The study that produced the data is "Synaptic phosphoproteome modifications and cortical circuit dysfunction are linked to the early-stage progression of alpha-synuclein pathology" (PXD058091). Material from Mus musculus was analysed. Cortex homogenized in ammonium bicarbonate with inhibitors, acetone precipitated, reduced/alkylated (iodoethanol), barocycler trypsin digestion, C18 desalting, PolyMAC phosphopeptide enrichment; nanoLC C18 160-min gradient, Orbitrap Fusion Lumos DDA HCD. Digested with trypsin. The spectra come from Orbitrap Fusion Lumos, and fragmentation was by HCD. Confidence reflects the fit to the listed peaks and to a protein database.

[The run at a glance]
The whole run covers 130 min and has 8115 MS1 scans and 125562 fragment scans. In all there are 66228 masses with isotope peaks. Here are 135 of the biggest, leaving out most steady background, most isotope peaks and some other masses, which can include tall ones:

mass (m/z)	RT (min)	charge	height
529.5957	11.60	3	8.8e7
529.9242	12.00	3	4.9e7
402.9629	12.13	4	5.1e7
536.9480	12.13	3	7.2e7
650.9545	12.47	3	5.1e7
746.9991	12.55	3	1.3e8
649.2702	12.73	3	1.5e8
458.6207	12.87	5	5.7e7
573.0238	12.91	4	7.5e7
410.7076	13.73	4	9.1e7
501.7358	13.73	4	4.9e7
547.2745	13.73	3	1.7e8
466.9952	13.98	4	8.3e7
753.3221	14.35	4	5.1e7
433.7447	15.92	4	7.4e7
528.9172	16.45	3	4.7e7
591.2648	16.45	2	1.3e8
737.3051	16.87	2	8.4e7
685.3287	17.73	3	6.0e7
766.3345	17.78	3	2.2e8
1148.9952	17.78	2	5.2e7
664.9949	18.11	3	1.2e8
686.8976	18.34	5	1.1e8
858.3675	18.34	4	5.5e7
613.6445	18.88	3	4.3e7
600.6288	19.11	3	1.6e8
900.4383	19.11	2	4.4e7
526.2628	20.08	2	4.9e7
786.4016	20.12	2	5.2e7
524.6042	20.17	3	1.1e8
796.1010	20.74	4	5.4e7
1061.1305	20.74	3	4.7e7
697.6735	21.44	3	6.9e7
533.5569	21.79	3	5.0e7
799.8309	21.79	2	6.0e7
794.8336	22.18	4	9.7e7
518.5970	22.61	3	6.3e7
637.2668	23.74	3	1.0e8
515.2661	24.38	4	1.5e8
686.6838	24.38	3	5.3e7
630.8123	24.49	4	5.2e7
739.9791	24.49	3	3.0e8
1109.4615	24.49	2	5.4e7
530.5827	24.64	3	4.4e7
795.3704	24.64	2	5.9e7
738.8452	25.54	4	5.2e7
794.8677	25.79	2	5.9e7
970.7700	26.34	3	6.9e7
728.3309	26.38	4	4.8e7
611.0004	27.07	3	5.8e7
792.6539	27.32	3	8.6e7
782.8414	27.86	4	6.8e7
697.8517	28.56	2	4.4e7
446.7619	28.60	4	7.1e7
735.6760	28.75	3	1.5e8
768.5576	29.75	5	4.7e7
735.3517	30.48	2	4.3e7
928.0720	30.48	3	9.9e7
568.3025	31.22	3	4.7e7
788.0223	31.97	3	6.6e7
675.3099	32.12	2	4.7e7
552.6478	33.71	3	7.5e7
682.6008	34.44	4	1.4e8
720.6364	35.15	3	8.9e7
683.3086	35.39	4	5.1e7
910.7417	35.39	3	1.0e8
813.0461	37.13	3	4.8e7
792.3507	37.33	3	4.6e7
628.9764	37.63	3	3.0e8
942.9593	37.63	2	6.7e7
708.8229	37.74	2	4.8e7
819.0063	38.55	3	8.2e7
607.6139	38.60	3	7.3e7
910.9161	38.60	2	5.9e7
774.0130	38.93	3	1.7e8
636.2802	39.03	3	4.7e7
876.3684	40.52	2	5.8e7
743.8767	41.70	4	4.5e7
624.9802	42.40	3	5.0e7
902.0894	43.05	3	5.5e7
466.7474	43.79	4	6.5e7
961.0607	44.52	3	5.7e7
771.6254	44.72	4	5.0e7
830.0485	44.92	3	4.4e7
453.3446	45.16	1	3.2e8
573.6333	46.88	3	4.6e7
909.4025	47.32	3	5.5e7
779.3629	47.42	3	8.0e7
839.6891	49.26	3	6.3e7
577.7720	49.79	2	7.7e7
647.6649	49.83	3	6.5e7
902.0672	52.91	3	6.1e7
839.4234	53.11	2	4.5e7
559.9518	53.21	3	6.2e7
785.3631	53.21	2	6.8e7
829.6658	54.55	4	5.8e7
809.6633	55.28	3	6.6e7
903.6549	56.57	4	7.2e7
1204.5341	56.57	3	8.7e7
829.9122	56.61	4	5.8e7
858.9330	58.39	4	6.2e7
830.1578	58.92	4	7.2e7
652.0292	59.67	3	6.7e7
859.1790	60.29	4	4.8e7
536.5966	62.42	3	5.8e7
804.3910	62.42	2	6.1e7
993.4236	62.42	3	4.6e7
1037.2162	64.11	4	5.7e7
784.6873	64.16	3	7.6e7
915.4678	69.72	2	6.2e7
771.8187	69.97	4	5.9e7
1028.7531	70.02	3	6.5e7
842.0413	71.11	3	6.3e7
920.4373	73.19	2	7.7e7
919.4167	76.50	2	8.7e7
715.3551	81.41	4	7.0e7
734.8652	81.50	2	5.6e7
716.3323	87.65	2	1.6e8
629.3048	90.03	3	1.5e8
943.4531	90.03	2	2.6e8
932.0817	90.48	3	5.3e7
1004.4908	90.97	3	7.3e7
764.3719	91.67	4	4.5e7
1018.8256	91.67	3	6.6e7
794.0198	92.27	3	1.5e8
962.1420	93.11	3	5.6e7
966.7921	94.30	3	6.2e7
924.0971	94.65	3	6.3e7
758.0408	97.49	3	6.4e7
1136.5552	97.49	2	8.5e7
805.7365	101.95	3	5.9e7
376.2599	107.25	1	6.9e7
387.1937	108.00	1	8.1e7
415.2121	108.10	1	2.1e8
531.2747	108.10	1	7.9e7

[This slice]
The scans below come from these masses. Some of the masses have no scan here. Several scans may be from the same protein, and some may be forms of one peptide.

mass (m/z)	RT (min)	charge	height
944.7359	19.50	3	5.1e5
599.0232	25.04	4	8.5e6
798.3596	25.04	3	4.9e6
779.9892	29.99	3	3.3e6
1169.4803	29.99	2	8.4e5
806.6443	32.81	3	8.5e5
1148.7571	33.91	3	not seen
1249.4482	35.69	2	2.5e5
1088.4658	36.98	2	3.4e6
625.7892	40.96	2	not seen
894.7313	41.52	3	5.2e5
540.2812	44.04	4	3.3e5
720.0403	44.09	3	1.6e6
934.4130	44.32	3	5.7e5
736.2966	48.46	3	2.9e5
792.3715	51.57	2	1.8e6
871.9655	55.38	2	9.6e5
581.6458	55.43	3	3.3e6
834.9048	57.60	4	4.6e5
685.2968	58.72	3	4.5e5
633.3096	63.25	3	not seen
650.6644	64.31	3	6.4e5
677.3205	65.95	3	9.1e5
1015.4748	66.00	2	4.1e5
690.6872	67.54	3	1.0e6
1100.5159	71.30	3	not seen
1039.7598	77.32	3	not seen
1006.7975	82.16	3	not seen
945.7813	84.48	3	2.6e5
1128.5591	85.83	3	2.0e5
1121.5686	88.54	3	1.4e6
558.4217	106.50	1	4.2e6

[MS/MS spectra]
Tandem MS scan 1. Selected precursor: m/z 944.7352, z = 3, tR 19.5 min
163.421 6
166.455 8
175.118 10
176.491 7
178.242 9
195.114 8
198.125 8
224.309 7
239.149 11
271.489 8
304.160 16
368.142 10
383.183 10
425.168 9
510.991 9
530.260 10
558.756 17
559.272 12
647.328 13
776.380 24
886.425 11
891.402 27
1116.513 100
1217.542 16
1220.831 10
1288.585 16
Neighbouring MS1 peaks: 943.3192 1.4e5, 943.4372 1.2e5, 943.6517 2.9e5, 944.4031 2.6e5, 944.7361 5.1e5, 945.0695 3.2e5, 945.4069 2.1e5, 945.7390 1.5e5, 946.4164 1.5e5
Match: KSADAGS(+79.97)QKDSDDSAATPQDETIEER as its M+1 isotope
Conf.: 25%
Runners-up: KSADAGSQKDS(+79.97)DDSAATPQDETIEER as its M+1 isotope (confidence 25%); KS(+79.97)ADAGSQKDSDDSAATPQDETIEER as its M+1 isotope (confidence 20%); KSADAGSQKDSDDS(+79.97)AATPQDETIEER as its M+1 isotope (confidence 15%)
The peaks do not settle the modification site.
Protein: Triple functional domain protein (Trio, Q0KL02)
Fragments explained for the leading candidate: {"y1": 175.118, "y2": 304.160, "y5": 647.328, "y6": 776.380, "y7": 891.402, "y9": 1116.513, "y9^2": 558.756, "y10": 1217.542, "y11": 1288.585, "b6": 530.260, "b2-H2O": 198.125}

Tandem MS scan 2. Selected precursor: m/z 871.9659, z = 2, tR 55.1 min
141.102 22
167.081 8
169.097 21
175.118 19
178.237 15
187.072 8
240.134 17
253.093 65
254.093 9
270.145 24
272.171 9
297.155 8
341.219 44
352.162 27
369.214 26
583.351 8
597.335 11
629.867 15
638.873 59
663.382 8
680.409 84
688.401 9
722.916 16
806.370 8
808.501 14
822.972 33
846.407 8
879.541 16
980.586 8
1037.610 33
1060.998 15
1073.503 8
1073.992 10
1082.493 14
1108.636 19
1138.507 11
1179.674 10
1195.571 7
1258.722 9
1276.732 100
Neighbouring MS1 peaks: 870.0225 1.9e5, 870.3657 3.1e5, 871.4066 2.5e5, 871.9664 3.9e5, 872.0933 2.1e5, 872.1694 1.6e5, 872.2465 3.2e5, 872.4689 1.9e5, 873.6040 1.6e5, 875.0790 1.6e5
Match: SLS(+79.97)VPAAGTAKPPTLPR
Conf.: 90%
Runners-up: S(+79.97)LSVPAAGTAKPPTLPR (confidence 5%)
The peaks do not settle the modification site.
Protein: Isoform E of Tuberin (Tsc2, Q61037-6) (or a close relative)
Fragments explained for the leading candidate: {"y1": 175.118, "y2": 272.171, "y5": 583.351, "y6": 680.409, "y7": 808.501, "y8": 879.541, "y9": 980.586, "y10": 1037.610, "y11": 1108.636, "y12": 1179.674, "y13": 1276.732, "y13^2": 638.873, "y14^2": 688.401, "y6-NH3": 663.382, "y13-H2O": 1258.722, "y13-H2O^2": 629.867, "y15-H3PO4^2": 722.916, "b3-H3PO4": 270.145, "b4-H3PO4": 369.214, "precursor-H3PO4^2": 822.972, "PA-CO internal": 141.102, "PA internal": 169.097, "PAA internal": 240.134, "PAAG internal": 297.155}

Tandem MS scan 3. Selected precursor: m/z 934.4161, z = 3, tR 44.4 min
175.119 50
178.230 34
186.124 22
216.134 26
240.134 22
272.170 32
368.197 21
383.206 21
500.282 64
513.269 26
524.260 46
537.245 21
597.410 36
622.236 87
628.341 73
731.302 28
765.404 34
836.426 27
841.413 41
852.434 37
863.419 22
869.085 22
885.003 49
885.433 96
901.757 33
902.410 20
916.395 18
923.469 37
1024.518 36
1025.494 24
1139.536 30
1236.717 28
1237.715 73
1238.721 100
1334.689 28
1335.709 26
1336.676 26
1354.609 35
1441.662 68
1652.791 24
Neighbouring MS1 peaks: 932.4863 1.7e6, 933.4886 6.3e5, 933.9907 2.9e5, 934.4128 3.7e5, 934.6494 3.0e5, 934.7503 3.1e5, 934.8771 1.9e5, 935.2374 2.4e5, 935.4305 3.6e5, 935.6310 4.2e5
Match: SRS(+79.97)QT(+79.97)PLSTAAVSSQDTASHGAPLDR as its M+1 isotope
Conf.: 40%
Runners-up: S(+79.97)RSQT(+79.97)PLSTAAVSSQDTASHGAPLDR as its M+1 isotope (confidence 30%); S(+79.97)RS(+79.97)QTPLSTAAVSSQDTASHGAPLDR as its M+1 isotope (confidence 10%)
The peaks do not settle the modification site.
Protein: Regulating synaptic membrane exocytosis protein 1 (Rims1, Q99NE5), if the peptide is right
Fragments explained for the leading candidate: {"y1": 175.119, "y4": 500.282, "y6": 628.341, "y7": 765.404, "y7^2": 383.206, "y8": 852.434, "y9": 923.469, "y10": 1024.518, "y11": 1139.536, "y14": 1441.662, "b5-H3PO4": 622.236}

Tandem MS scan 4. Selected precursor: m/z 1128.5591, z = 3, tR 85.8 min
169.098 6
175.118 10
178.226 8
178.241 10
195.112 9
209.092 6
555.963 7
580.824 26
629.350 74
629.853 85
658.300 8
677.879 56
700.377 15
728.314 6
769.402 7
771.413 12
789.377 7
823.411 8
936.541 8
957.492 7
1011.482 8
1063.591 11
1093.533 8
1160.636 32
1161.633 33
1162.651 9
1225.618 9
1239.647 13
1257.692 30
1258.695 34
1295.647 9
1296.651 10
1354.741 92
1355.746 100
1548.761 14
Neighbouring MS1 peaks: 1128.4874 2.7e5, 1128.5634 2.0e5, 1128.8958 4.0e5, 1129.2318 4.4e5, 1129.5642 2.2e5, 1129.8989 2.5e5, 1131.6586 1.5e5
Match: APPSPHIAPSPWGPSS(+79.97)PTGQPPPGAQSSVVIFR
Conf.: 60%
Runners-up: APPSPHIAPSPWGPS(+79.97)SPTGQPPPGAQSSVVIFR (confidence 20%); APPSPHIAPS(+79.97)PWGPSSPTGQPPPGAQSSVVIFR (confidence 10%)
The peaks do not settle the modification site.
Protein: PH and SEC7 domain-containing protein 1 (Psd, Q5DTT2)
Fragments explained for the leading candidate: {"y1": 175.118, "y10": 1063.591, "y11": 1160.636, "y11^2": 580.824, "y12": 1257.692, "y12^2": 629.350, "y13": 1354.741, "y13^2": 677.879, "b2": 169.098, "b7": 700.377, "b8": 771.413, "b13": 1295.647, "b16-H3PO4": 1548.761, "b17-H3PO4^2": 823.411, "PP internal": 195.112, "y12^2 isotope": 629.853, "y11 isotope": 1161.633, "y12 isotope": 1258.695, "b13 isotope": 1296.651, "y13 isotope": 1355.746}

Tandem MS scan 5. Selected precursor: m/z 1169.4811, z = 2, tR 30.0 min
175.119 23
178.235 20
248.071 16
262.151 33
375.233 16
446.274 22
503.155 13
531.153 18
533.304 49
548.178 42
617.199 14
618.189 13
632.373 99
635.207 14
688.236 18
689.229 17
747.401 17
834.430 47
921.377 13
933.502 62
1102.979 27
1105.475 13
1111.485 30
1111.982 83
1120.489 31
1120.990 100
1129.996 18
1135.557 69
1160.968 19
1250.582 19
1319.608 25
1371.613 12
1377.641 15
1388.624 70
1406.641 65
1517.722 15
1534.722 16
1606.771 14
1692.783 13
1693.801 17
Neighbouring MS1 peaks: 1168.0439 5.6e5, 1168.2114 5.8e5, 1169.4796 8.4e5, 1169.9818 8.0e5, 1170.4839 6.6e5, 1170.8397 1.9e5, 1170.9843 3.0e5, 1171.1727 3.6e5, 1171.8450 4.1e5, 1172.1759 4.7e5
Match: SC(+57.02)DNASAKSS(+79.97)DSDVSDVSAISR
Conf.: 98%
Runners-up: none in contention
Protein: Regulating synaptic membrane exocytosis protein 1 (Rims1, Q99NE5)
Peaks accounted for: {"y1": 175.119, "y2": 262.151, "y3": 375.233, "y4": 446.274, "y5": 533.304, "y6": 632.373, "y7": 747.401, "y8": 834.430, "y9": 933.502, "y11": 1135.557, "y12": 1250.582, "b2": 248.071, "b5": 548.178, "b6": 635.207, "b9": 921.377, "y13-H3PO4": 1319.608, "y14-H3PO4": 1406.641, "y15-H3PO4": 1534.722, "y17-H3PO4": 1692.783, "b5-NH3": 531.153, "b6-H2O": 617.199, "b6-NH3": 618.189, "b7-H2O": 688.236, "b7-NH3": 689.229, "precursor-H3PO4^2": 1120.489, "precursor-NH3^2": 1160.968, "y17-H3PO4 isotope": 1693.801}

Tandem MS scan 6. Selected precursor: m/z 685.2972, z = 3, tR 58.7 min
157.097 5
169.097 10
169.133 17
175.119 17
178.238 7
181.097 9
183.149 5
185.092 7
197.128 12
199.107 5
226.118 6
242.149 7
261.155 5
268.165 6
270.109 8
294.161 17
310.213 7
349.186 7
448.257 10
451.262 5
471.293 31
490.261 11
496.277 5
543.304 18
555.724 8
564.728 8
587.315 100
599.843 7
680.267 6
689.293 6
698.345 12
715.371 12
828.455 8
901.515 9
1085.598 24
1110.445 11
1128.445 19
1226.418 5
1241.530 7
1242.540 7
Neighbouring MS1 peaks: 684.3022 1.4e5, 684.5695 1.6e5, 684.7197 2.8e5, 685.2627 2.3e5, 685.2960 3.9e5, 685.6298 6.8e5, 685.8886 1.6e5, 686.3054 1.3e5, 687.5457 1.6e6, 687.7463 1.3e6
Match: S(+79.97)AEC(+57.02)LHMTSELQPSLDR
Conf.: 80%
Runners-up: SAEC(+57.02)LHMTS(+79.97)ELQPSLDR (confidence 5%); SAEC(+57.02)LHMT(+79.97)SELQPSLDR (confidence 5%)
The peaks do not settle the modification site.
Protein: Regulating synaptic membrane exocytosis protein 1 (Rims1, Q99NE5)
Fragments explained for the leading candidate: {"y1": 175.119, "y4": 490.261, "y5": 587.315, "y5^2": 294.161, "y6": 715.371, "y7": 828.455, "b10": 1226.418, "y6-NH3": 698.345, "y6-H2O^2": 349.186, "b3-H3PO4": 270.109, "b10-H3PO4": 1128.445, "b10-H3PO4^2": 564.728, "b11-H3PO4": 1241.530, "PS-CO internal": 157.097, "PS internal": 185.092, "QP internal": 226.118, "LQ internal": 242.149, "b11-H3PO4 isotope": 1242.540}

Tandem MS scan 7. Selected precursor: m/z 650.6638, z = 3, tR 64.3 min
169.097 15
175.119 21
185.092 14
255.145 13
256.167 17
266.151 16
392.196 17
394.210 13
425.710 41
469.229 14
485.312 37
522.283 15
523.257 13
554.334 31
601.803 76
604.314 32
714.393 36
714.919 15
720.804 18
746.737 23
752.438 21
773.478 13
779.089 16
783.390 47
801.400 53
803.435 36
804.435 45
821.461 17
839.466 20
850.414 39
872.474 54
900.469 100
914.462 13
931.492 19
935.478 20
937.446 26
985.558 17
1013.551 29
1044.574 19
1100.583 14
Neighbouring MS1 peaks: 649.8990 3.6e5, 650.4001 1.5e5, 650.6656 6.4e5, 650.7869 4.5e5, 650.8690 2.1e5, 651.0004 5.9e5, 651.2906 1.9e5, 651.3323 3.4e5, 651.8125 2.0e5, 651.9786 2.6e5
Match: MERPSISVISPTS(+79.97)PGALK
Conf.: 90%
Runners-up: none in contention
Protein: Regulating synaptic membrane exocytosis protein 1 (Rims1, Q99NE5)
Peaks accounted for: {"y5": 485.312, "y8": 850.414, "y8^2": 425.710, "y9": 937.446, "y9^2": 469.229, "b7": 801.400, "b8": 900.469, "b9": 1013.551, "b10": 1100.583, "y6-H3PO4": 554.334, "y8-H3PO4": 752.438, "y9-H3PO4": 839.466, "b7-H2O": 783.390, "b7-H2O^2": 392.196, "a8": 872.474, "a9": 985.558, "PS internal": 185.092}

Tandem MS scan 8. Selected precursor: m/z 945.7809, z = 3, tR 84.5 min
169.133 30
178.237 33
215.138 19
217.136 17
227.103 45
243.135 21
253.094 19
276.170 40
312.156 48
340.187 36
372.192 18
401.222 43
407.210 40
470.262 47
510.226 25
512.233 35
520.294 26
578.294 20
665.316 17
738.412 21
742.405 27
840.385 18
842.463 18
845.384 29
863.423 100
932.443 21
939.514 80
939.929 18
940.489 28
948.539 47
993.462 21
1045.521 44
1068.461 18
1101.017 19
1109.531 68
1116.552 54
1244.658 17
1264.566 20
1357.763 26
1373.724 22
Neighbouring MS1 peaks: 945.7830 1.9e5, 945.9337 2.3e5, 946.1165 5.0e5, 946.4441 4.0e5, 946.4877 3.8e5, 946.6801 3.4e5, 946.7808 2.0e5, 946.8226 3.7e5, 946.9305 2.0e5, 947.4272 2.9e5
Match: FKMLPELFQDDEKAIS(+79.97)PTSATSSGR
Conf.: 99%
Runners-up: none in contention
Protein: Unconventional myosin-Va (Myo5a, Q99104)
Peaks accounted for: {"y6": 578.294, "y7": 665.316, "y9": 863.423, "b2": 276.170, "b3": 407.210, "b4": 520.294, "y10-H3PO4": 932.443, "y11-H3PO4": 1045.521, "y12-H3PO4": 1116.552, "y13-H3PO4": 1244.658, "y18-H3PO4^2": 939.929, "y21-H3PO4^2": 1109.531, "LPE internal": 340.187}

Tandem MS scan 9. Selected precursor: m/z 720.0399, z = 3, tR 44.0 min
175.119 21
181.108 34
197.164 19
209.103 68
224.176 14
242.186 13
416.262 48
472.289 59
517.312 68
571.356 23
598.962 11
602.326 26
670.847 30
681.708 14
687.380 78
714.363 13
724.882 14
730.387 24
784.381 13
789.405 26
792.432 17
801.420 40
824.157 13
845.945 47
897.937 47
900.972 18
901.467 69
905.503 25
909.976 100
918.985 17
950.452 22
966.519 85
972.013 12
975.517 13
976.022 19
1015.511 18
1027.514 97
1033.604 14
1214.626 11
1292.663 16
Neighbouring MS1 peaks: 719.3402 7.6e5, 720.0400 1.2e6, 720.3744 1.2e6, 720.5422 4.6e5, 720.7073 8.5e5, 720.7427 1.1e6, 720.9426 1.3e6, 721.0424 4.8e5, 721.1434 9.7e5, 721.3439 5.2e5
Match: KLQLERPVS(+79.97)PEAQADLQR
Conf.: 99%
Runners-up: none in contention
Protein: NHS-like protein 3 (Nhsl3, A2A7S8)
Peaks accounted for: {"y1": 175.119, "y3": 416.262, "y5": 602.326, "y6": 730.387, "y7": 801.420, "y9": 1027.514, "y17^2": 1015.511, "b2": 242.186, "y12-H3PO4": 1292.663, "y13-H3PO4^2": 724.882, "y14-H3PO4^2": 789.405, "y15-H3PO4^2": 845.945, "y16-H3PO4^2": 909.976, "y16-NH3^2": 950.452, "y17-H3PO4^2": 966.519, "b2-H2O": 224.176, "b9-H3PO4": 1033.604, "b9-H3PO4^2": 517.312, "precursor-H3PO4^3": 687.380, "precursor-NH3^3": 714.363}

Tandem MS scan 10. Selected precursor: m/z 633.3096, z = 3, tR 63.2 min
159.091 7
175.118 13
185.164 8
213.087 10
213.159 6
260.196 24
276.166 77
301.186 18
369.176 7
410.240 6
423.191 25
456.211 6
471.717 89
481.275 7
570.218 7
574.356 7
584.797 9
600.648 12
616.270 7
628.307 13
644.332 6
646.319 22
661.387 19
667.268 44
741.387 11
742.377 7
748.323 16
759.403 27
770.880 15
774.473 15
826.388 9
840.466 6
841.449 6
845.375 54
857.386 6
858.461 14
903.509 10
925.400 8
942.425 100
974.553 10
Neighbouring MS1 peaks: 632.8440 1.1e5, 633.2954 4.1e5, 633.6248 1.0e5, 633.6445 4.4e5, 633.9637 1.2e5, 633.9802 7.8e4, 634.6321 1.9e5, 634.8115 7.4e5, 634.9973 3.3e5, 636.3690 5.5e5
Match: (+42.01)-S(+79.97)EKSVEAAAELSAKDLK
Conf.: 75%
Runners-up: (+42.01)-SEKS(+79.97)VEAAAELSAKDLK (confidence 25%)
The peaks do not settle the modification site.
Protein: Ptms protein (Ptms, Q66JR8)
Fragments explained for the leading candidate: {"y2": 260.196, "y5": 574.356, "y6": 661.387, "y7": 774.473, "y8": 903.509, "y9": 974.553, "b3-H3PO4": 369.176, "b4-H3PO4": 456.211, "b8-H3PO4": 826.388, "b15-H3PO4^2": 770.880, "precursor-H3PO4^3": 600.648}

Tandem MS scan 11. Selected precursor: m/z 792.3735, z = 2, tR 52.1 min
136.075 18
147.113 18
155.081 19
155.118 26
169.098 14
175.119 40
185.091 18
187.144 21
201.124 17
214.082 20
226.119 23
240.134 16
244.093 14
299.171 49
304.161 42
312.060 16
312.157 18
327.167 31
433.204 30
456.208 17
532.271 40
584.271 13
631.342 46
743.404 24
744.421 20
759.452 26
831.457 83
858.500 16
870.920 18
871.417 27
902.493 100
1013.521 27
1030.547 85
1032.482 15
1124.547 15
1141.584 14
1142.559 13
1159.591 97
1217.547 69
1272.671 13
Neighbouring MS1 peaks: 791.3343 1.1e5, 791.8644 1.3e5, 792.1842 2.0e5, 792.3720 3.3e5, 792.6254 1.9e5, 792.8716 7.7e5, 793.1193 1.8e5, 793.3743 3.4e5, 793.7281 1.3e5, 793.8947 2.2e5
Match: SGS(+79.97)IEQASLVVEER
Conf.: 65%
Runners-up: S(+79.97)GSIEQASLVVEER (confidence 30%)
The peaks do not settle the modification site.
Protein: Regulating synaptic membrane exocytosis protein 1 (Rims1, Q99NE5)
Fragments explained for the leading candidate: {"y1": 175.119, "y2": 304.161, "y3": 433.204, "y4": 532.271, "y5": 631.342, "y6": 744.421, "y7": 831.457, "y8": 902.493, "y9": 1030.547, "y10": 1159.591, "y11": 1272.671, "b3": 312.060, "y9-NH3": 1013.521, "y10-H2O": 1141.584, "y10-NH3": 1142.559, "b3-H3PO4": 214.082, "b4-H3PO4": 327.167, "b5-H3PO4": 456.208, "b6-H3PO4": 584.271, "SL internal": 201.124}

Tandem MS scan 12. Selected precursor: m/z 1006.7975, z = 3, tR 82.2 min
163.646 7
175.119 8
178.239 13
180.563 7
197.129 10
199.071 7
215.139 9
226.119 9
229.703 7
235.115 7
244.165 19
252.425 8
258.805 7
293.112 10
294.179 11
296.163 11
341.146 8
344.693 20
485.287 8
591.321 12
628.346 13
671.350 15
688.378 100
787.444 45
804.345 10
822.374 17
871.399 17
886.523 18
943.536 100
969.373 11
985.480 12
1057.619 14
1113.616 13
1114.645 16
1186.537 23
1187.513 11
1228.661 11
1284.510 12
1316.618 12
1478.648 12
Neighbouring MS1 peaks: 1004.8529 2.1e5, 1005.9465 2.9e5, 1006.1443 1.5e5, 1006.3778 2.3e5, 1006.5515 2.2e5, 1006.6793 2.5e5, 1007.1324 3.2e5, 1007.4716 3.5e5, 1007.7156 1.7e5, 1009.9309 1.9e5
Match: SQRIS(+79.97)DSDISDYEVDDGIGVVPPVGYR
Conf.: 55%
Runners-up: SQRISDS(+79.97)DISDYEVDDGIGVVPPVGYR (confidence 25%); S(+79.97)QRISDSDISDYEVDDGIGVVPPVGYR (confidence 5%)
The peaks do not settle the modification site.
Protein: Regulating synaptic membrane exocytosis protein 1 (Rims1, Q99NE5)
Fragments explained for the leading candidate: {"y1": 175.119, "y5": 591.321, "y5^2": 296.163, "y6": 688.378, "y6^2": 344.693, "y7": 787.444, "y8": 886.523, "y9": 943.536, "y12": 1228.661, "b4": 485.287, "b8": 969.373, "b11": 1284.510, "y6-NH3": 671.350, "b2-NH3": 199.071, "b8-H3PO4": 871.399, "b11-H3PO4": 1186.537, "b13-H3PO4": 1478.648, "VP internal": 197.129, "YE internal": 293.112, "VPP internal": 294.179}

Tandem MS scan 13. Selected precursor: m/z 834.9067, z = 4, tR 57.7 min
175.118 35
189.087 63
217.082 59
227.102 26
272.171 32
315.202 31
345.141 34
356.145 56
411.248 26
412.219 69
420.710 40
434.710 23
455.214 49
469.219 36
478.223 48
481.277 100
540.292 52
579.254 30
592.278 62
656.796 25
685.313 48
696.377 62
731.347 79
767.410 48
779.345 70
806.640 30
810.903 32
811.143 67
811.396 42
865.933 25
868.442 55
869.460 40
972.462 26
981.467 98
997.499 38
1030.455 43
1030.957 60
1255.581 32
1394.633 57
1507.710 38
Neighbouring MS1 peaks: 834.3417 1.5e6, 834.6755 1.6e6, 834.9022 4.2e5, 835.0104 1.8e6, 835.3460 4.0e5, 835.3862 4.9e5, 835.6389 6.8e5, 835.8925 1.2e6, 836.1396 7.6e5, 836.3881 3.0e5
Match: KFSLQERPAGSC(+57.02)LGAQVGPY(+79.97)STGPASHISPR as its M+1 isotope
Conf.: 30%
Runners-up: KFSLQERPAGSC(+57.02)LGAQVGPYS(+79.97)TGPASHISPR as its M+1 isotope (confidence 15%); KFSLQERPAGSC(+57.02)LGAQVGPYST(+79.97)GPASHISPR as its M+1 isotope (confidence 10%)
The peaks do not settle the modification site.
Protein: Calcium/calmodulin-dependent protein kinase kinase 1 (Camkk1, Q8VBY2), if the peptide is right
Fragments explained for the leading candidate: {"y1": 175.118, "y2": 272.171, "y6": 696.377, "y7": 767.410, "b16^2": 865.933}

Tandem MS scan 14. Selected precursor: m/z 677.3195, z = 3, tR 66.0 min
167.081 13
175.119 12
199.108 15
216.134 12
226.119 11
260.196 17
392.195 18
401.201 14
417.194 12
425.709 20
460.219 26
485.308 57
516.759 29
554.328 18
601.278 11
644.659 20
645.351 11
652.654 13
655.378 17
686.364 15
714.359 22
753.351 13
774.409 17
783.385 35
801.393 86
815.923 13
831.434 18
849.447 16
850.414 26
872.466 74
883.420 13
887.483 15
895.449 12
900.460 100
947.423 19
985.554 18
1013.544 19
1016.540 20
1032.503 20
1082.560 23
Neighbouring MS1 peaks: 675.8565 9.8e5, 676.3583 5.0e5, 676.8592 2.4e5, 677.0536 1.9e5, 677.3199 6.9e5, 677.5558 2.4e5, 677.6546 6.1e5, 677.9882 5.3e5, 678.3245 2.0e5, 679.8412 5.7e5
Relative to scan 7, this peptide measures about 79.97 Da heavier. Recurring here: that scan's b7, b8, b9, y5, y8 and y8^2.
Match: MERPSISVIS(+79.97)PTS(+79.97)PGALK
Conf.: 95%
Runners-up: none in contention
Protein: Regulating synaptic membrane exocytosis protein 1 (Rims1, Q99NE5)
Peaks accounted for: {"y2": 260.196, "y5": 485.308, "y7": 753.351, "y8": 850.414, "y8^2": 425.709, "b3": 417.194, "b5": 601.278, "b6": 714.359, "b7": 801.393, "b7^2": 401.201, "b8": 900.460, "b9": 1013.544, "y6-H3PO4": 554.328, "y7-H3PO4": 655.378, "y9-H3PO4^2": 460.219, "y10-H3PO4": 1032.503, "y10-H3PO4^2": 516.759, "b7-H2O": 783.385, "b7-H2O^2": 392.195, "b10-H3PO4": 1082.560, "a6": 686.364, "a8": 872.466, "a9": 985.554, "precursor-H3PO4^3": 644.659, "PT internal": 199.108, "PGA internal": 226.119}

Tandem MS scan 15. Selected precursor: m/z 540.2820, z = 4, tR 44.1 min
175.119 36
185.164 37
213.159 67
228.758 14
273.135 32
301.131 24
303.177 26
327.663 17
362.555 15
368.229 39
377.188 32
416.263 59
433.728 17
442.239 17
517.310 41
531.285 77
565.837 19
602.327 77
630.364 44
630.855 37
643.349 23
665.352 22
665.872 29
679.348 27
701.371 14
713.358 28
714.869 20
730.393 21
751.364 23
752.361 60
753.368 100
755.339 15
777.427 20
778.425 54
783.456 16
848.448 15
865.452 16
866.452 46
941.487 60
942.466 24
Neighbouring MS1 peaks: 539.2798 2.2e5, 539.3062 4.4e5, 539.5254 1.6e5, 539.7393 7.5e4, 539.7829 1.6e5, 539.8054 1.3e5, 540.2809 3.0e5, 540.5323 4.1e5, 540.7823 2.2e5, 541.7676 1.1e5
The same neutral mass as scan 9, in a different charge state and at about the same time. Shared peaks include that scan's y1, y3, y5 and y6.
Match: KLQLERPVS(+79.97)PEAQADLQR
Conf.: 99%
Runners-up: none in contention
Protein: NHS-like protein 3 (Nhsl3, A2A7S8)
Peaks accounted for: {"y1": 175.119, "y2": 303.177, "y3": 416.263, "y4": 531.285, "y5": 602.327, "y6": 730.393, "b11^2": 679.348, "b12^2": 714.869, "y6-NH3": 713.358, "b9-H3PO4^2": 517.310, "b10-H3PO4^2": 565.837, "b11-H3PO4^2": 630.364, "b12-H3PO4^2": 665.872}

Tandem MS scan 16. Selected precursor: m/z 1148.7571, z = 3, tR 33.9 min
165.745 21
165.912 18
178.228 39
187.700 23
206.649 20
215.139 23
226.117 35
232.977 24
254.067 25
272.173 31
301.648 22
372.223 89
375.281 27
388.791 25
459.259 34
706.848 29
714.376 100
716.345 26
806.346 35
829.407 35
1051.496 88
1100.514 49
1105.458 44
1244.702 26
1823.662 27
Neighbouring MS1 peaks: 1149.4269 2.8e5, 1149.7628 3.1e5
Match: ELVGDTGSQEGDNEQPS(+79.97)GS(+79.97)ET(+79.97)EEDPSASPQK
Conf.: 10%
Runners-up: ELVGDTGS(+79.97)QEGDNEQPS(+79.97)GSET(+79.97)EEDPSASPQK (confidence 10%); ELVGDTGS(+79.97)QEGDNEQPSGS(+79.97)ET(+79.97)EEDPSASPQK (confidence 10%); ELVGDT(+79.97)GSQEGDNEQPS(+79.97)GSET(+79.97)EEDPSASPQK (confidence 5%)
The peaks do not settle the modification site.
Protein: Small integral membrane protein 13 (Smim13, E9Q942), if the peptide is right
Fragments explained for the leading candidate: {"y3": 372.223, "y4": 459.259, "y7": 714.376, "y8": 829.407, "b17": 1823.662, "a2": 215.139}

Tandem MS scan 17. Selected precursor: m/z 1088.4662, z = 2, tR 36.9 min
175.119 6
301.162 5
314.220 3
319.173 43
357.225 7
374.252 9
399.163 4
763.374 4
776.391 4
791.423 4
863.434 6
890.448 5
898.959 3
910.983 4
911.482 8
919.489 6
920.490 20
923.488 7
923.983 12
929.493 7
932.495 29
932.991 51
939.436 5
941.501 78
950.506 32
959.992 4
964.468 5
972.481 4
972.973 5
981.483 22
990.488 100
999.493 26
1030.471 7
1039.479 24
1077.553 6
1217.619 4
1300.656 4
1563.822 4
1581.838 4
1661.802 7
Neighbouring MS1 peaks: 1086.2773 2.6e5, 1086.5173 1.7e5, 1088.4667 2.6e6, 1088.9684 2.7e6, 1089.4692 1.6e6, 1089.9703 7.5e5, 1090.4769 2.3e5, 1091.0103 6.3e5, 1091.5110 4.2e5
Match: no reliable match

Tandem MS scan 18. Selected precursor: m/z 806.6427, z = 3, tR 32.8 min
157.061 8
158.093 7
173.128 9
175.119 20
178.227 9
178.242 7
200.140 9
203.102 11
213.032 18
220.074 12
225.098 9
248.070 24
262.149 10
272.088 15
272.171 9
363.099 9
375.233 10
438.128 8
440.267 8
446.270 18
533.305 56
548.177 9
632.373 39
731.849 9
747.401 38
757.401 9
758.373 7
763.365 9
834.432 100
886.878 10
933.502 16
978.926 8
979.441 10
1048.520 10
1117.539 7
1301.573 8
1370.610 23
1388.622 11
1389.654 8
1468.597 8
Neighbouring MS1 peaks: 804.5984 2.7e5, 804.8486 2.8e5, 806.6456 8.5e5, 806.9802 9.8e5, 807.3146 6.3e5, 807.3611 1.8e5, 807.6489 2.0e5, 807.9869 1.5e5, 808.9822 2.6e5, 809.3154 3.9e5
Match: SC(+57.02)DNAS(+79.97)AKSSDS(+79.97)DVSDVSAISR
Conf.: 25%
Runners-up: SC(+57.02)DNASAKS(+79.97)SDS(+79.97)DVSDVSAISR (confidence 20%); SC(+57.02)DNASAKSS(+79.97)DS(+79.97)DVSDVSAISR (confidence 20%); SC(+57.02)DNAS(+79.97)AKSS(+79.97)DSDVSDVSAISR (confidence 10%)
The peaks do not settle the modification site.
Protein: Regulating synaptic membrane exocytosis protein 1 (Rims1, Q99NE5), if the peptide is right
Fragments explained for the leading candidate: {"y1": 175.119, "y2": 262.149, "y3": 375.233, "y4": 446.270, "y5": 533.305, "y6": 632.373, "y7": 747.401, "y8": 834.432, "y9": 933.502, "y10": 1048.520, "b2": 248.070, "b3": 363.099, "b5": 548.177, "y1-NH3": 158.093, "y11-H3PO4": 1117.539, "y17-H3PO4^2": 886.878, "y19-H3PO4^2": 979.441, "a2": 220.074, "AK internal": 200.140}

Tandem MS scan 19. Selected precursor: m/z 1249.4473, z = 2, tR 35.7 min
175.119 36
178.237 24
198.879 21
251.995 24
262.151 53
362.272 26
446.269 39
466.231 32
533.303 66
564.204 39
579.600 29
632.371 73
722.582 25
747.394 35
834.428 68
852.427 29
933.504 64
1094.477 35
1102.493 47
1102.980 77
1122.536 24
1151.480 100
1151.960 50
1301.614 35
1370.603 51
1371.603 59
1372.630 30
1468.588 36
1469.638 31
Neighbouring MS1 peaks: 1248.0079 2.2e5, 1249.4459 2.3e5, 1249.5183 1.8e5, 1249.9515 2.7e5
Match: SC(+57.02)DNASAKS(+79.97)S(+79.97)DS(+79.97)DVSDVSAISR
Conf.: 30%
Runners-up: S(+79.97)C(+57.02)DNASAKS(+79.97)SDS(+79.97)DVSDVSAISR (confidence 10%); S(+79.97)C(+57.02)DNASAKS(+79.97)S(+79.97)DSDVSDVSAISR (confidence 10%); SC(+57.02)DNAS(+79.97)AKS(+79.97)S(+79.97)DSDVSDVSAISR (confidence 5%)
The peaks do not settle the modification site.
Protein: Regulating synaptic membrane exocytosis protein 1 (Rims1, Q99NE5), if the peptide is right
Fragments explained for the leading candidate: {"y1": 175.119, "y2": 262.151, "y4": 446.269, "y5": 533.303, "y6": 632.371, "y7": 747.394, "y8": 834.428, "y9": 933.504}

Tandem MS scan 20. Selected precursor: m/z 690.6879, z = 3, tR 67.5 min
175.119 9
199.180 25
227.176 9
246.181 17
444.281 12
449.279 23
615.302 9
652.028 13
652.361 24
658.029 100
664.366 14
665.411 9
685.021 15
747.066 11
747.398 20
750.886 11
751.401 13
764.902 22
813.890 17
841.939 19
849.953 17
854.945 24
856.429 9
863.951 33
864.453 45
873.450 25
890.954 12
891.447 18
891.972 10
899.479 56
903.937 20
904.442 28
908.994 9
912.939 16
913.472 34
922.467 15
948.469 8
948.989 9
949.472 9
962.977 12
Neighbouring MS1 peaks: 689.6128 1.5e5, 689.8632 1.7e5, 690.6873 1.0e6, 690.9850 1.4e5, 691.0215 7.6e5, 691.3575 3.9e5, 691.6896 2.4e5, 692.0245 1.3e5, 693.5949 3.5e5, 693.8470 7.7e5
Match: LLS(+79.97)FRSMEETRPVPTVK
Conf.: 50%
Runners-up: LLSFRS(+79.97)MEETRPVPTVK (confidence 30%); LLSFRSMEET(+79.97)RPVPTVK (confidence 10%)
The peaks do not settle the modification site.
Protein: Zinc finger ZZ-type and EF-hand domain-containing protein 1 (Zzef1, Q5SSH7)
Fragments explained for the leading candidate: {"y2": 246.181, "y4": 444.281, "y8^2": 449.279, "b2": 227.176, "b13^2": 813.890, "b15^2": 912.939, "y15-H3PO4^2": 873.450, "b13-H3PO4^2": 764.902, "b15-H3PO4^2": 863.951, "b15-H2O^2": 903.937, "a2": 199.180, "precursor-H3PO4^3": 658.029, "b15-H3PO4^2 isotope": 864.453, "b15-H2O^2 isotope": 904.442}

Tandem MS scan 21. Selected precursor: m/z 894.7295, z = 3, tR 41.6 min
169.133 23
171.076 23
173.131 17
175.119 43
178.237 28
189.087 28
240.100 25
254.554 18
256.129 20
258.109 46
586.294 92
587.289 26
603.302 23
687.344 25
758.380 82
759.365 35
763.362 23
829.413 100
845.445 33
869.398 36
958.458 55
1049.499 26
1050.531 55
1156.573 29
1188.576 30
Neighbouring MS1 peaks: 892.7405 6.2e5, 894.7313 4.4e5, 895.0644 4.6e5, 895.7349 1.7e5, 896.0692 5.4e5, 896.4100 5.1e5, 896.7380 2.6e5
Match: TSSVVEEHFQGSAS(+79.97)PTEAATPAAGDR
Conf.: 70%
Runners-up: TSSVVEEHFQGS(+79.97)ASPTEAATPAAGDR (confidence 15%)
The peaks do not settle the modification site.
Protein: Zinc finger ZZ-type and EF-hand domain-containing protein 1 (Zzef1, Q5SSH7)
Fragments explained for the leading candidate: {"y1": 175.119, "y6": 586.294, "y7": 687.344, "y8": 758.380, "y9": 829.413, "y10": 958.458, "y12": 1156.573, "b2": 189.087, "b6": 603.302, "b8": 869.398, "b2-H2O": 171.076, "b3-H2O": 258.109}

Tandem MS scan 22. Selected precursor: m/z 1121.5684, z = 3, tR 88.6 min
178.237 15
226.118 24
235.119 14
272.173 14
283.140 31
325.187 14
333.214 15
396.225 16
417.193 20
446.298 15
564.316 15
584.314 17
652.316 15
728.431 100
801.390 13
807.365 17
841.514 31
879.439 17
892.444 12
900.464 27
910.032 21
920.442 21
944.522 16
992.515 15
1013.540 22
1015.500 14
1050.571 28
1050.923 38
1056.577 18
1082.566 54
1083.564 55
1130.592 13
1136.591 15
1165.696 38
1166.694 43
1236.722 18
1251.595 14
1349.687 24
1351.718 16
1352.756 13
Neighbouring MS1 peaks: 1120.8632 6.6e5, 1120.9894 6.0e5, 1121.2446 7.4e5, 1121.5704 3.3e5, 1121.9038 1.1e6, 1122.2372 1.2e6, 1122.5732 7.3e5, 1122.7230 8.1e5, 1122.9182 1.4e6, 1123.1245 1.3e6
Against scan 14, this peptide measures about 1332.75 Da heavier. Recurring here: scan 14's b3, b7, b8 and b9.
Match: MERPSISVIS(+79.97)PTS(+79.97)PGALKDAPQVLPGQLSVK
Conf.: 75%
Runners-up: MERPSISVIS(+79.97)PT(+79.97)SPGALKDAPQVLPGQLSVK (confidence 10%)
The peaks do not settle the modification site.
Protein: Regulating synaptic membrane exocytosis protein 1 (Rims1, Q99NE5)
Fragments explained for the leading candidate: {"y3": 333.214, "y4": 446.298, "y7": 728.431, "y8": 841.514, "y11": 1165.696, "y12": 1236.722, "b3": 417.193, "b7": 801.390, "b8": 900.464, "b9": 1013.540, "y21-NH3^2": 1083.564, "b10-H3PO4": 1082.566, "PQ internal": 226.118, "PGQ internal": 283.140, "PQV internal": 325.187, "APQV internal": 396.225, "y11 isotope": 1166.694}

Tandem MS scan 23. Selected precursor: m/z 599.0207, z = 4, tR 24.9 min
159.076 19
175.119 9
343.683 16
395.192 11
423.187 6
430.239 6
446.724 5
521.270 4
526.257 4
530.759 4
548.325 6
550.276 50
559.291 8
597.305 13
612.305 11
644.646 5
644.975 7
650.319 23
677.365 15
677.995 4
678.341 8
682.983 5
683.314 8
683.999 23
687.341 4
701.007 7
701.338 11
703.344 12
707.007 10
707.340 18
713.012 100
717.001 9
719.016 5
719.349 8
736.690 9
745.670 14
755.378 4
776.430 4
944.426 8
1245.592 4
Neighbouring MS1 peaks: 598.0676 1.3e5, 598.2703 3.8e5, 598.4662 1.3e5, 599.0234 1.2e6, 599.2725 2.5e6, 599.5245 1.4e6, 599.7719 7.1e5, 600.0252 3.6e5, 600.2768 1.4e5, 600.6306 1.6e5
Match: SASTNC(+57.02)LRPDTSLHS(+79.97)PERER
Conf.: 90%
Runners-up: none in contention
Protein: Regulating synaptic membrane exocytosis protein 1 (Rims1, Q99NE5)
Peaks accounted for: {"y1": 175.119, "y5^2": 343.683, "y16^3": 682.983, "y18^3": 745.670, "b2": 159.076, "y6-H3PO4": 755.378, "y7-H3PO4^2": 446.724, "y10-H3PO4^2": 597.305, "y12-H3PO4^2": 703.344, "y16^3 isotope": 683.314}

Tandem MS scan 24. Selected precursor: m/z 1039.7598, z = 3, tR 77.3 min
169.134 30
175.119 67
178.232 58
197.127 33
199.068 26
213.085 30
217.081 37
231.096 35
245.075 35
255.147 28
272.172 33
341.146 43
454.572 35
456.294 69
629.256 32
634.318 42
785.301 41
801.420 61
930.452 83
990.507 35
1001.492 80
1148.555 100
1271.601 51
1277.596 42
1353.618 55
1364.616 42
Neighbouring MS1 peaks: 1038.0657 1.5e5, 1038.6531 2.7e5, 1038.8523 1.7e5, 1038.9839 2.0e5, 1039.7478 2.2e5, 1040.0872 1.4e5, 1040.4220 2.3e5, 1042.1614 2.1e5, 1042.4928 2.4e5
Match: TDSTHSS(+79.97)NESEYTFSSEFAETEDIAPR
Conf.: 30%
Runners-up: TDSTHSSNES(+79.97)EYTFSSEFAETEDIAPR (confidence 25%); TDSTHSSNESEYT(+79.97)FSSEFAETEDIAPR (confidence 15%); TDSTHSSNESEYTFS(+79.97)SEFAETEDIAPR (confidence 5%)
The peaks do not settle the modification site.
Protein: Unconventional myosin-Va (Myo5a, Q99104), if the peptide is right
Fragments explained for the leading candidate: {"y1": 175.119, "y2": 272.172, "y4": 456.294, "y7": 801.420, "y8": 930.452, "y9": 1001.492, "y10": 1148.555, "y11": 1277.596, "y12": 1364.616, "b2": 217.081, "b6": 629.256, "y2-NH3": 255.147, "b2-H2O": 199.068, "ET-H2O internal": 213.085, "ET internal": 231.096, "ED internal": 245.075}

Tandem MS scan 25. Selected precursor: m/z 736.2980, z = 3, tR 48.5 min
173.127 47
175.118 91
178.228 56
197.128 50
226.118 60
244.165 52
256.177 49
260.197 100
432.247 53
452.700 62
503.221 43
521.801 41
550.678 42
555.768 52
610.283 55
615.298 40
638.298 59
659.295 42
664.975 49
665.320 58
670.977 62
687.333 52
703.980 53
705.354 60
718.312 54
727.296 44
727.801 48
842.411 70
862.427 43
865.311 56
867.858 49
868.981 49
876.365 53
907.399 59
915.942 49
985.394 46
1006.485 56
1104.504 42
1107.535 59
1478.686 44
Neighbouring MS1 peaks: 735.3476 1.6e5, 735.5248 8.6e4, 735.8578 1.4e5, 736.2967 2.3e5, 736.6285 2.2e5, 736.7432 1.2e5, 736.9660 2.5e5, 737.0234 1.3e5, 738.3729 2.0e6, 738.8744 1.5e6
Match: RVS(+79.97)S(+79.97)DEEHTVDSC(+57.02)IGDIK
Conf.: 99%
Runners-up: none in contention
Protein: Ubiquitin carboxyl-terminal hydrolase 34 (Usp34, Q6ZQ93)
Peaks accounted for: {"y2": 260.197, "y4": 432.247, "y6": 705.354, "y9": 1006.485, "y10": 1107.535, "y12^2": 687.333, "b2": 256.177, "b8^2": 550.678, "b7-H3PO4": 865.311, "b15-H3PO4^2": 867.858}

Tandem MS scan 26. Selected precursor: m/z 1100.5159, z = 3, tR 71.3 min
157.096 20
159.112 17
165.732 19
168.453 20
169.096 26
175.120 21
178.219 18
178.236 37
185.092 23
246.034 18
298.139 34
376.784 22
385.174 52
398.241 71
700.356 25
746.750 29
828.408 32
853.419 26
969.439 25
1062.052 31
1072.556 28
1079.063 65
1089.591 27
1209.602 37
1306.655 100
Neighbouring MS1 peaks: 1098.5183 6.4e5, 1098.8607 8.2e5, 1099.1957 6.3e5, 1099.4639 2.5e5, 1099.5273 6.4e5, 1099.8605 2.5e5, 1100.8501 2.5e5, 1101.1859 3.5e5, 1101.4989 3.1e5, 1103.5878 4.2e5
Match: DSLSVSSNDAS(+79.97)PPASVASLQPHMIGAQSSPGPK
Conf.: 30%
Runners-up: DSLSVSS(+79.97)NDASPPASVASLQPHMIGAQSSPGPK (confidence 10%); DSLS(+79.97)VSSNDASPPASVASLQPHMIGAQSSPGPK (confidence 5%); DSLSVS(+79.97)SNDASPPASVASLQPHMIGAQSSPGPK (confidence 5%)
The peaks do not settle the modification site.
Protein: Triple functional domain protein (Trio, Q0KL02), if the peptide is right
Fragments explained for the leading candidate: {"y4": 398.241, "y7": 700.356, "y9": 828.408, "y11": 1072.556, "y12": 1209.602, "y13": 1306.655, "y22^2": 1079.063, "b3-H2O": 298.139, "b4-H2O": 385.174, "SP-CO internal": 157.096, "PA internal": 169.096, "SP internal": 185.092}

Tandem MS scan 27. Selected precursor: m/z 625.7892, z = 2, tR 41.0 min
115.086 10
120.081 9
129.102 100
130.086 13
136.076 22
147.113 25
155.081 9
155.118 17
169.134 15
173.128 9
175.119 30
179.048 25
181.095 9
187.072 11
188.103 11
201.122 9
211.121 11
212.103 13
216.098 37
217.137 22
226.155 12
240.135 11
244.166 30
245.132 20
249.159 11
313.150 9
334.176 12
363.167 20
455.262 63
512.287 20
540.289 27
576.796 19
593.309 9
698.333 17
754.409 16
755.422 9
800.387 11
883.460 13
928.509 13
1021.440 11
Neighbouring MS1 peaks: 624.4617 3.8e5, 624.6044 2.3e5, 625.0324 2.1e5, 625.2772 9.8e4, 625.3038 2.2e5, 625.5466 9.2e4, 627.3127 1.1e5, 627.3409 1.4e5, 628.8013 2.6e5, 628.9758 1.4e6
Match: SLS(+79.97)ELADPNPK
Conf.: 70%
Runners-up: S(+79.97)LSELADPNPK (confidence 25%)
The peaks do not settle the modification site.
Protein: PH and SEC7 domain-containing protein 1 (Psd, Q5DTT2)
Fragments explained for the leading candidate: {"y1": 147.113, "y2": 244.166, "y4": 455.262, "y7": 754.409, "y8": 883.460, "b2": 201.122, "y1-H2O": 129.102, "y1-NH3": 130.086, "y2-H2O": 226.155, "b7-H3PO4": 698.333, "a2": 173.128, "precursor-H3PO4^2": 576.796}

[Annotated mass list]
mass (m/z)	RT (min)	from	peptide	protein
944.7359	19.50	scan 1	KSADAGS(+79.97)QKDSDDSAATPQDETIEER as its M+1 isotope (site uncertain)	Trio
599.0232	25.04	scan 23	SASTNC(+57.02)LRPDTSLHS(+79.97)PERER	Rims1
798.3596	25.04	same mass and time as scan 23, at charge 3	SASTNC(+57.02)LRPDTSLHS(+79.97)PERER	Rims1
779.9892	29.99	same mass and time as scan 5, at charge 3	SC(+57.02)DNASAKSS(+79.97)DSDVSDVSAISR	Rims1
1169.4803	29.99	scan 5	SC(+57.02)DNASAKSS(+79.97)DSDVSDVSAISR	Rims1
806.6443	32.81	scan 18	SC(+57.02)DNAS(+79.97)AKSSDS(+79.97)DVSDVSAISR (only a guess)	Rims1, if the peptide is right
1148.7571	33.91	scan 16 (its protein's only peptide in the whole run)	ELVGDTGSQEGDNEQPS(+79.97)GS(+79.97)ET(+79.97)EEDPSASPQK (only a guess)	Smim13, if the peptide is right (rests on one peptide)
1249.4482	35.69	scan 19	SC(+57.02)DNASAKS(+79.97)S(+79.97)DS(+79.97)DVSDVSAISR (only a guess)	Rims1, if the peptide is right
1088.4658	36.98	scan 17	unlabelled	-
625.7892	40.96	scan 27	SLS(+79.97)ELADPNPK (site uncertain)	Psd
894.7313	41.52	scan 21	TSSVVEEHFQGSAS(+79.97)PTEAATPAAGDR (site uncertain)	Zzef1
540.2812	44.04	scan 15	KLQLERPVS(+79.97)PEAQADLQR	Nhsl3
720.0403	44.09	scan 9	KLQLERPVS(+79.97)PEAQADLQR	Nhsl3
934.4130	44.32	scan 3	SRS(+79.97)QT(+79.97)PLSTAAVSSQDTASHGAPLDR as its M+1 isotope (only a guess)	Rims1, if the peptide is right
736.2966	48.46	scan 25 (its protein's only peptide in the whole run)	RVS(+79.97)S(+79.97)DEEHTVDSC(+57.02)IGDIK	Usp34 (rests on one peptide)
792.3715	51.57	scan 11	SGS(+79.97)IEQASLVVEER (site uncertain)	Rims1
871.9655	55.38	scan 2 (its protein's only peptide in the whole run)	SLS(+79.97)VPAAGTAKPPTLPR (site uncertain)	Tsc2 (or a close relative) (rests on one peptide)
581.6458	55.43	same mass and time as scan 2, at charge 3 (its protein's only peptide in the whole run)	SLS(+79.97)VPAAGTAKPPTLPR (site uncertain)	Tsc2 (or a close relative) (rests on one peptide)
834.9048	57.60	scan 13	KFSLQERPAGSC(+57.02)LGAQVGPY(+79.97)STGPASHISPR as its M+1 isotope (only a guess)	Camkk1, if the peptide is right
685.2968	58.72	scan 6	S(+79.97)AEC(+57.02)LHMTSELQPSLDR (site uncertain)	Rims1
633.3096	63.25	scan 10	(+42.01)-S(+79.97)EKSVEAAAELSAKDLK (site uncertain)	Ptms
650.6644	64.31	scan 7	MERPSISVISPTS(+79.97)PGALK	Rims1
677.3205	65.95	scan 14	MERPSISVIS(+79.97)PTS(+79.97)PGALK	Rims1
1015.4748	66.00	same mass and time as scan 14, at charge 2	MERPSISVIS(+79.97)PTS(+79.97)PGALK	Rims1
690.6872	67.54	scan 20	LLS(+79.97)FRSMEETRPVPTVK (site uncertain)	Zzef1
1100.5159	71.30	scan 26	DSLSVSSNDAS(+79.97)PPASVASLQPHMIGAQSSPGPK (only a guess)	Trio, if the peptide is right
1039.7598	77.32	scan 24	TDSTHSS(+79.97)NESEYTFSSEFAETEDIAPR (only a guess)	Myo5a, if the peptide is right
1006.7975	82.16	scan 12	SQRIS(+79.97)DSDISDYEVDDGIGVVPPVGYR (site uncertain)	Rims1
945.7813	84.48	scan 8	FKMLPELFQDDEKAIS(+79.97)PTSATSSGR	Myo5a
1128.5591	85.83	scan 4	APPSPHIAPSPWGPSS(+79.97)PTGQPPPGAQSSVVIFR (site uncertain)	Psd
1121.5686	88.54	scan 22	MERPSISVIS(+79.97)PTS(+79.97)PGALKDAPQVLPGQLSVK (site uncertain)	Rims1
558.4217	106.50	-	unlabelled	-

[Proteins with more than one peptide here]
- Scans 4 and 27: 2 peptides of PH and SEC7 domain-containing protein 1 (Psd, Q5DTT2). These scans cover residues 72-104 and 720-730 of its 1024 residues.
- Scans 5, 6, 7, 11, 12, 14, 22 and 23: 7 peptides of Regulating synaptic membrane exocytosis protein 1 (Rims1, Q99NE5). These scans cover residues 554-584, 736-762, 866-882, 885-904, 1049-1062 and 1102-1123 of its 1463 residues. Scans 3, 18 and 19 may belong here too.
- Scans 20 and 21: 2 peptides of Zinc finger ZZ-type and EF-hand domain-containing protein 1 (Zzef1, Q5SSH7). These scans cover residues 1462-1487 and 1533-1549 of its 2924 residues.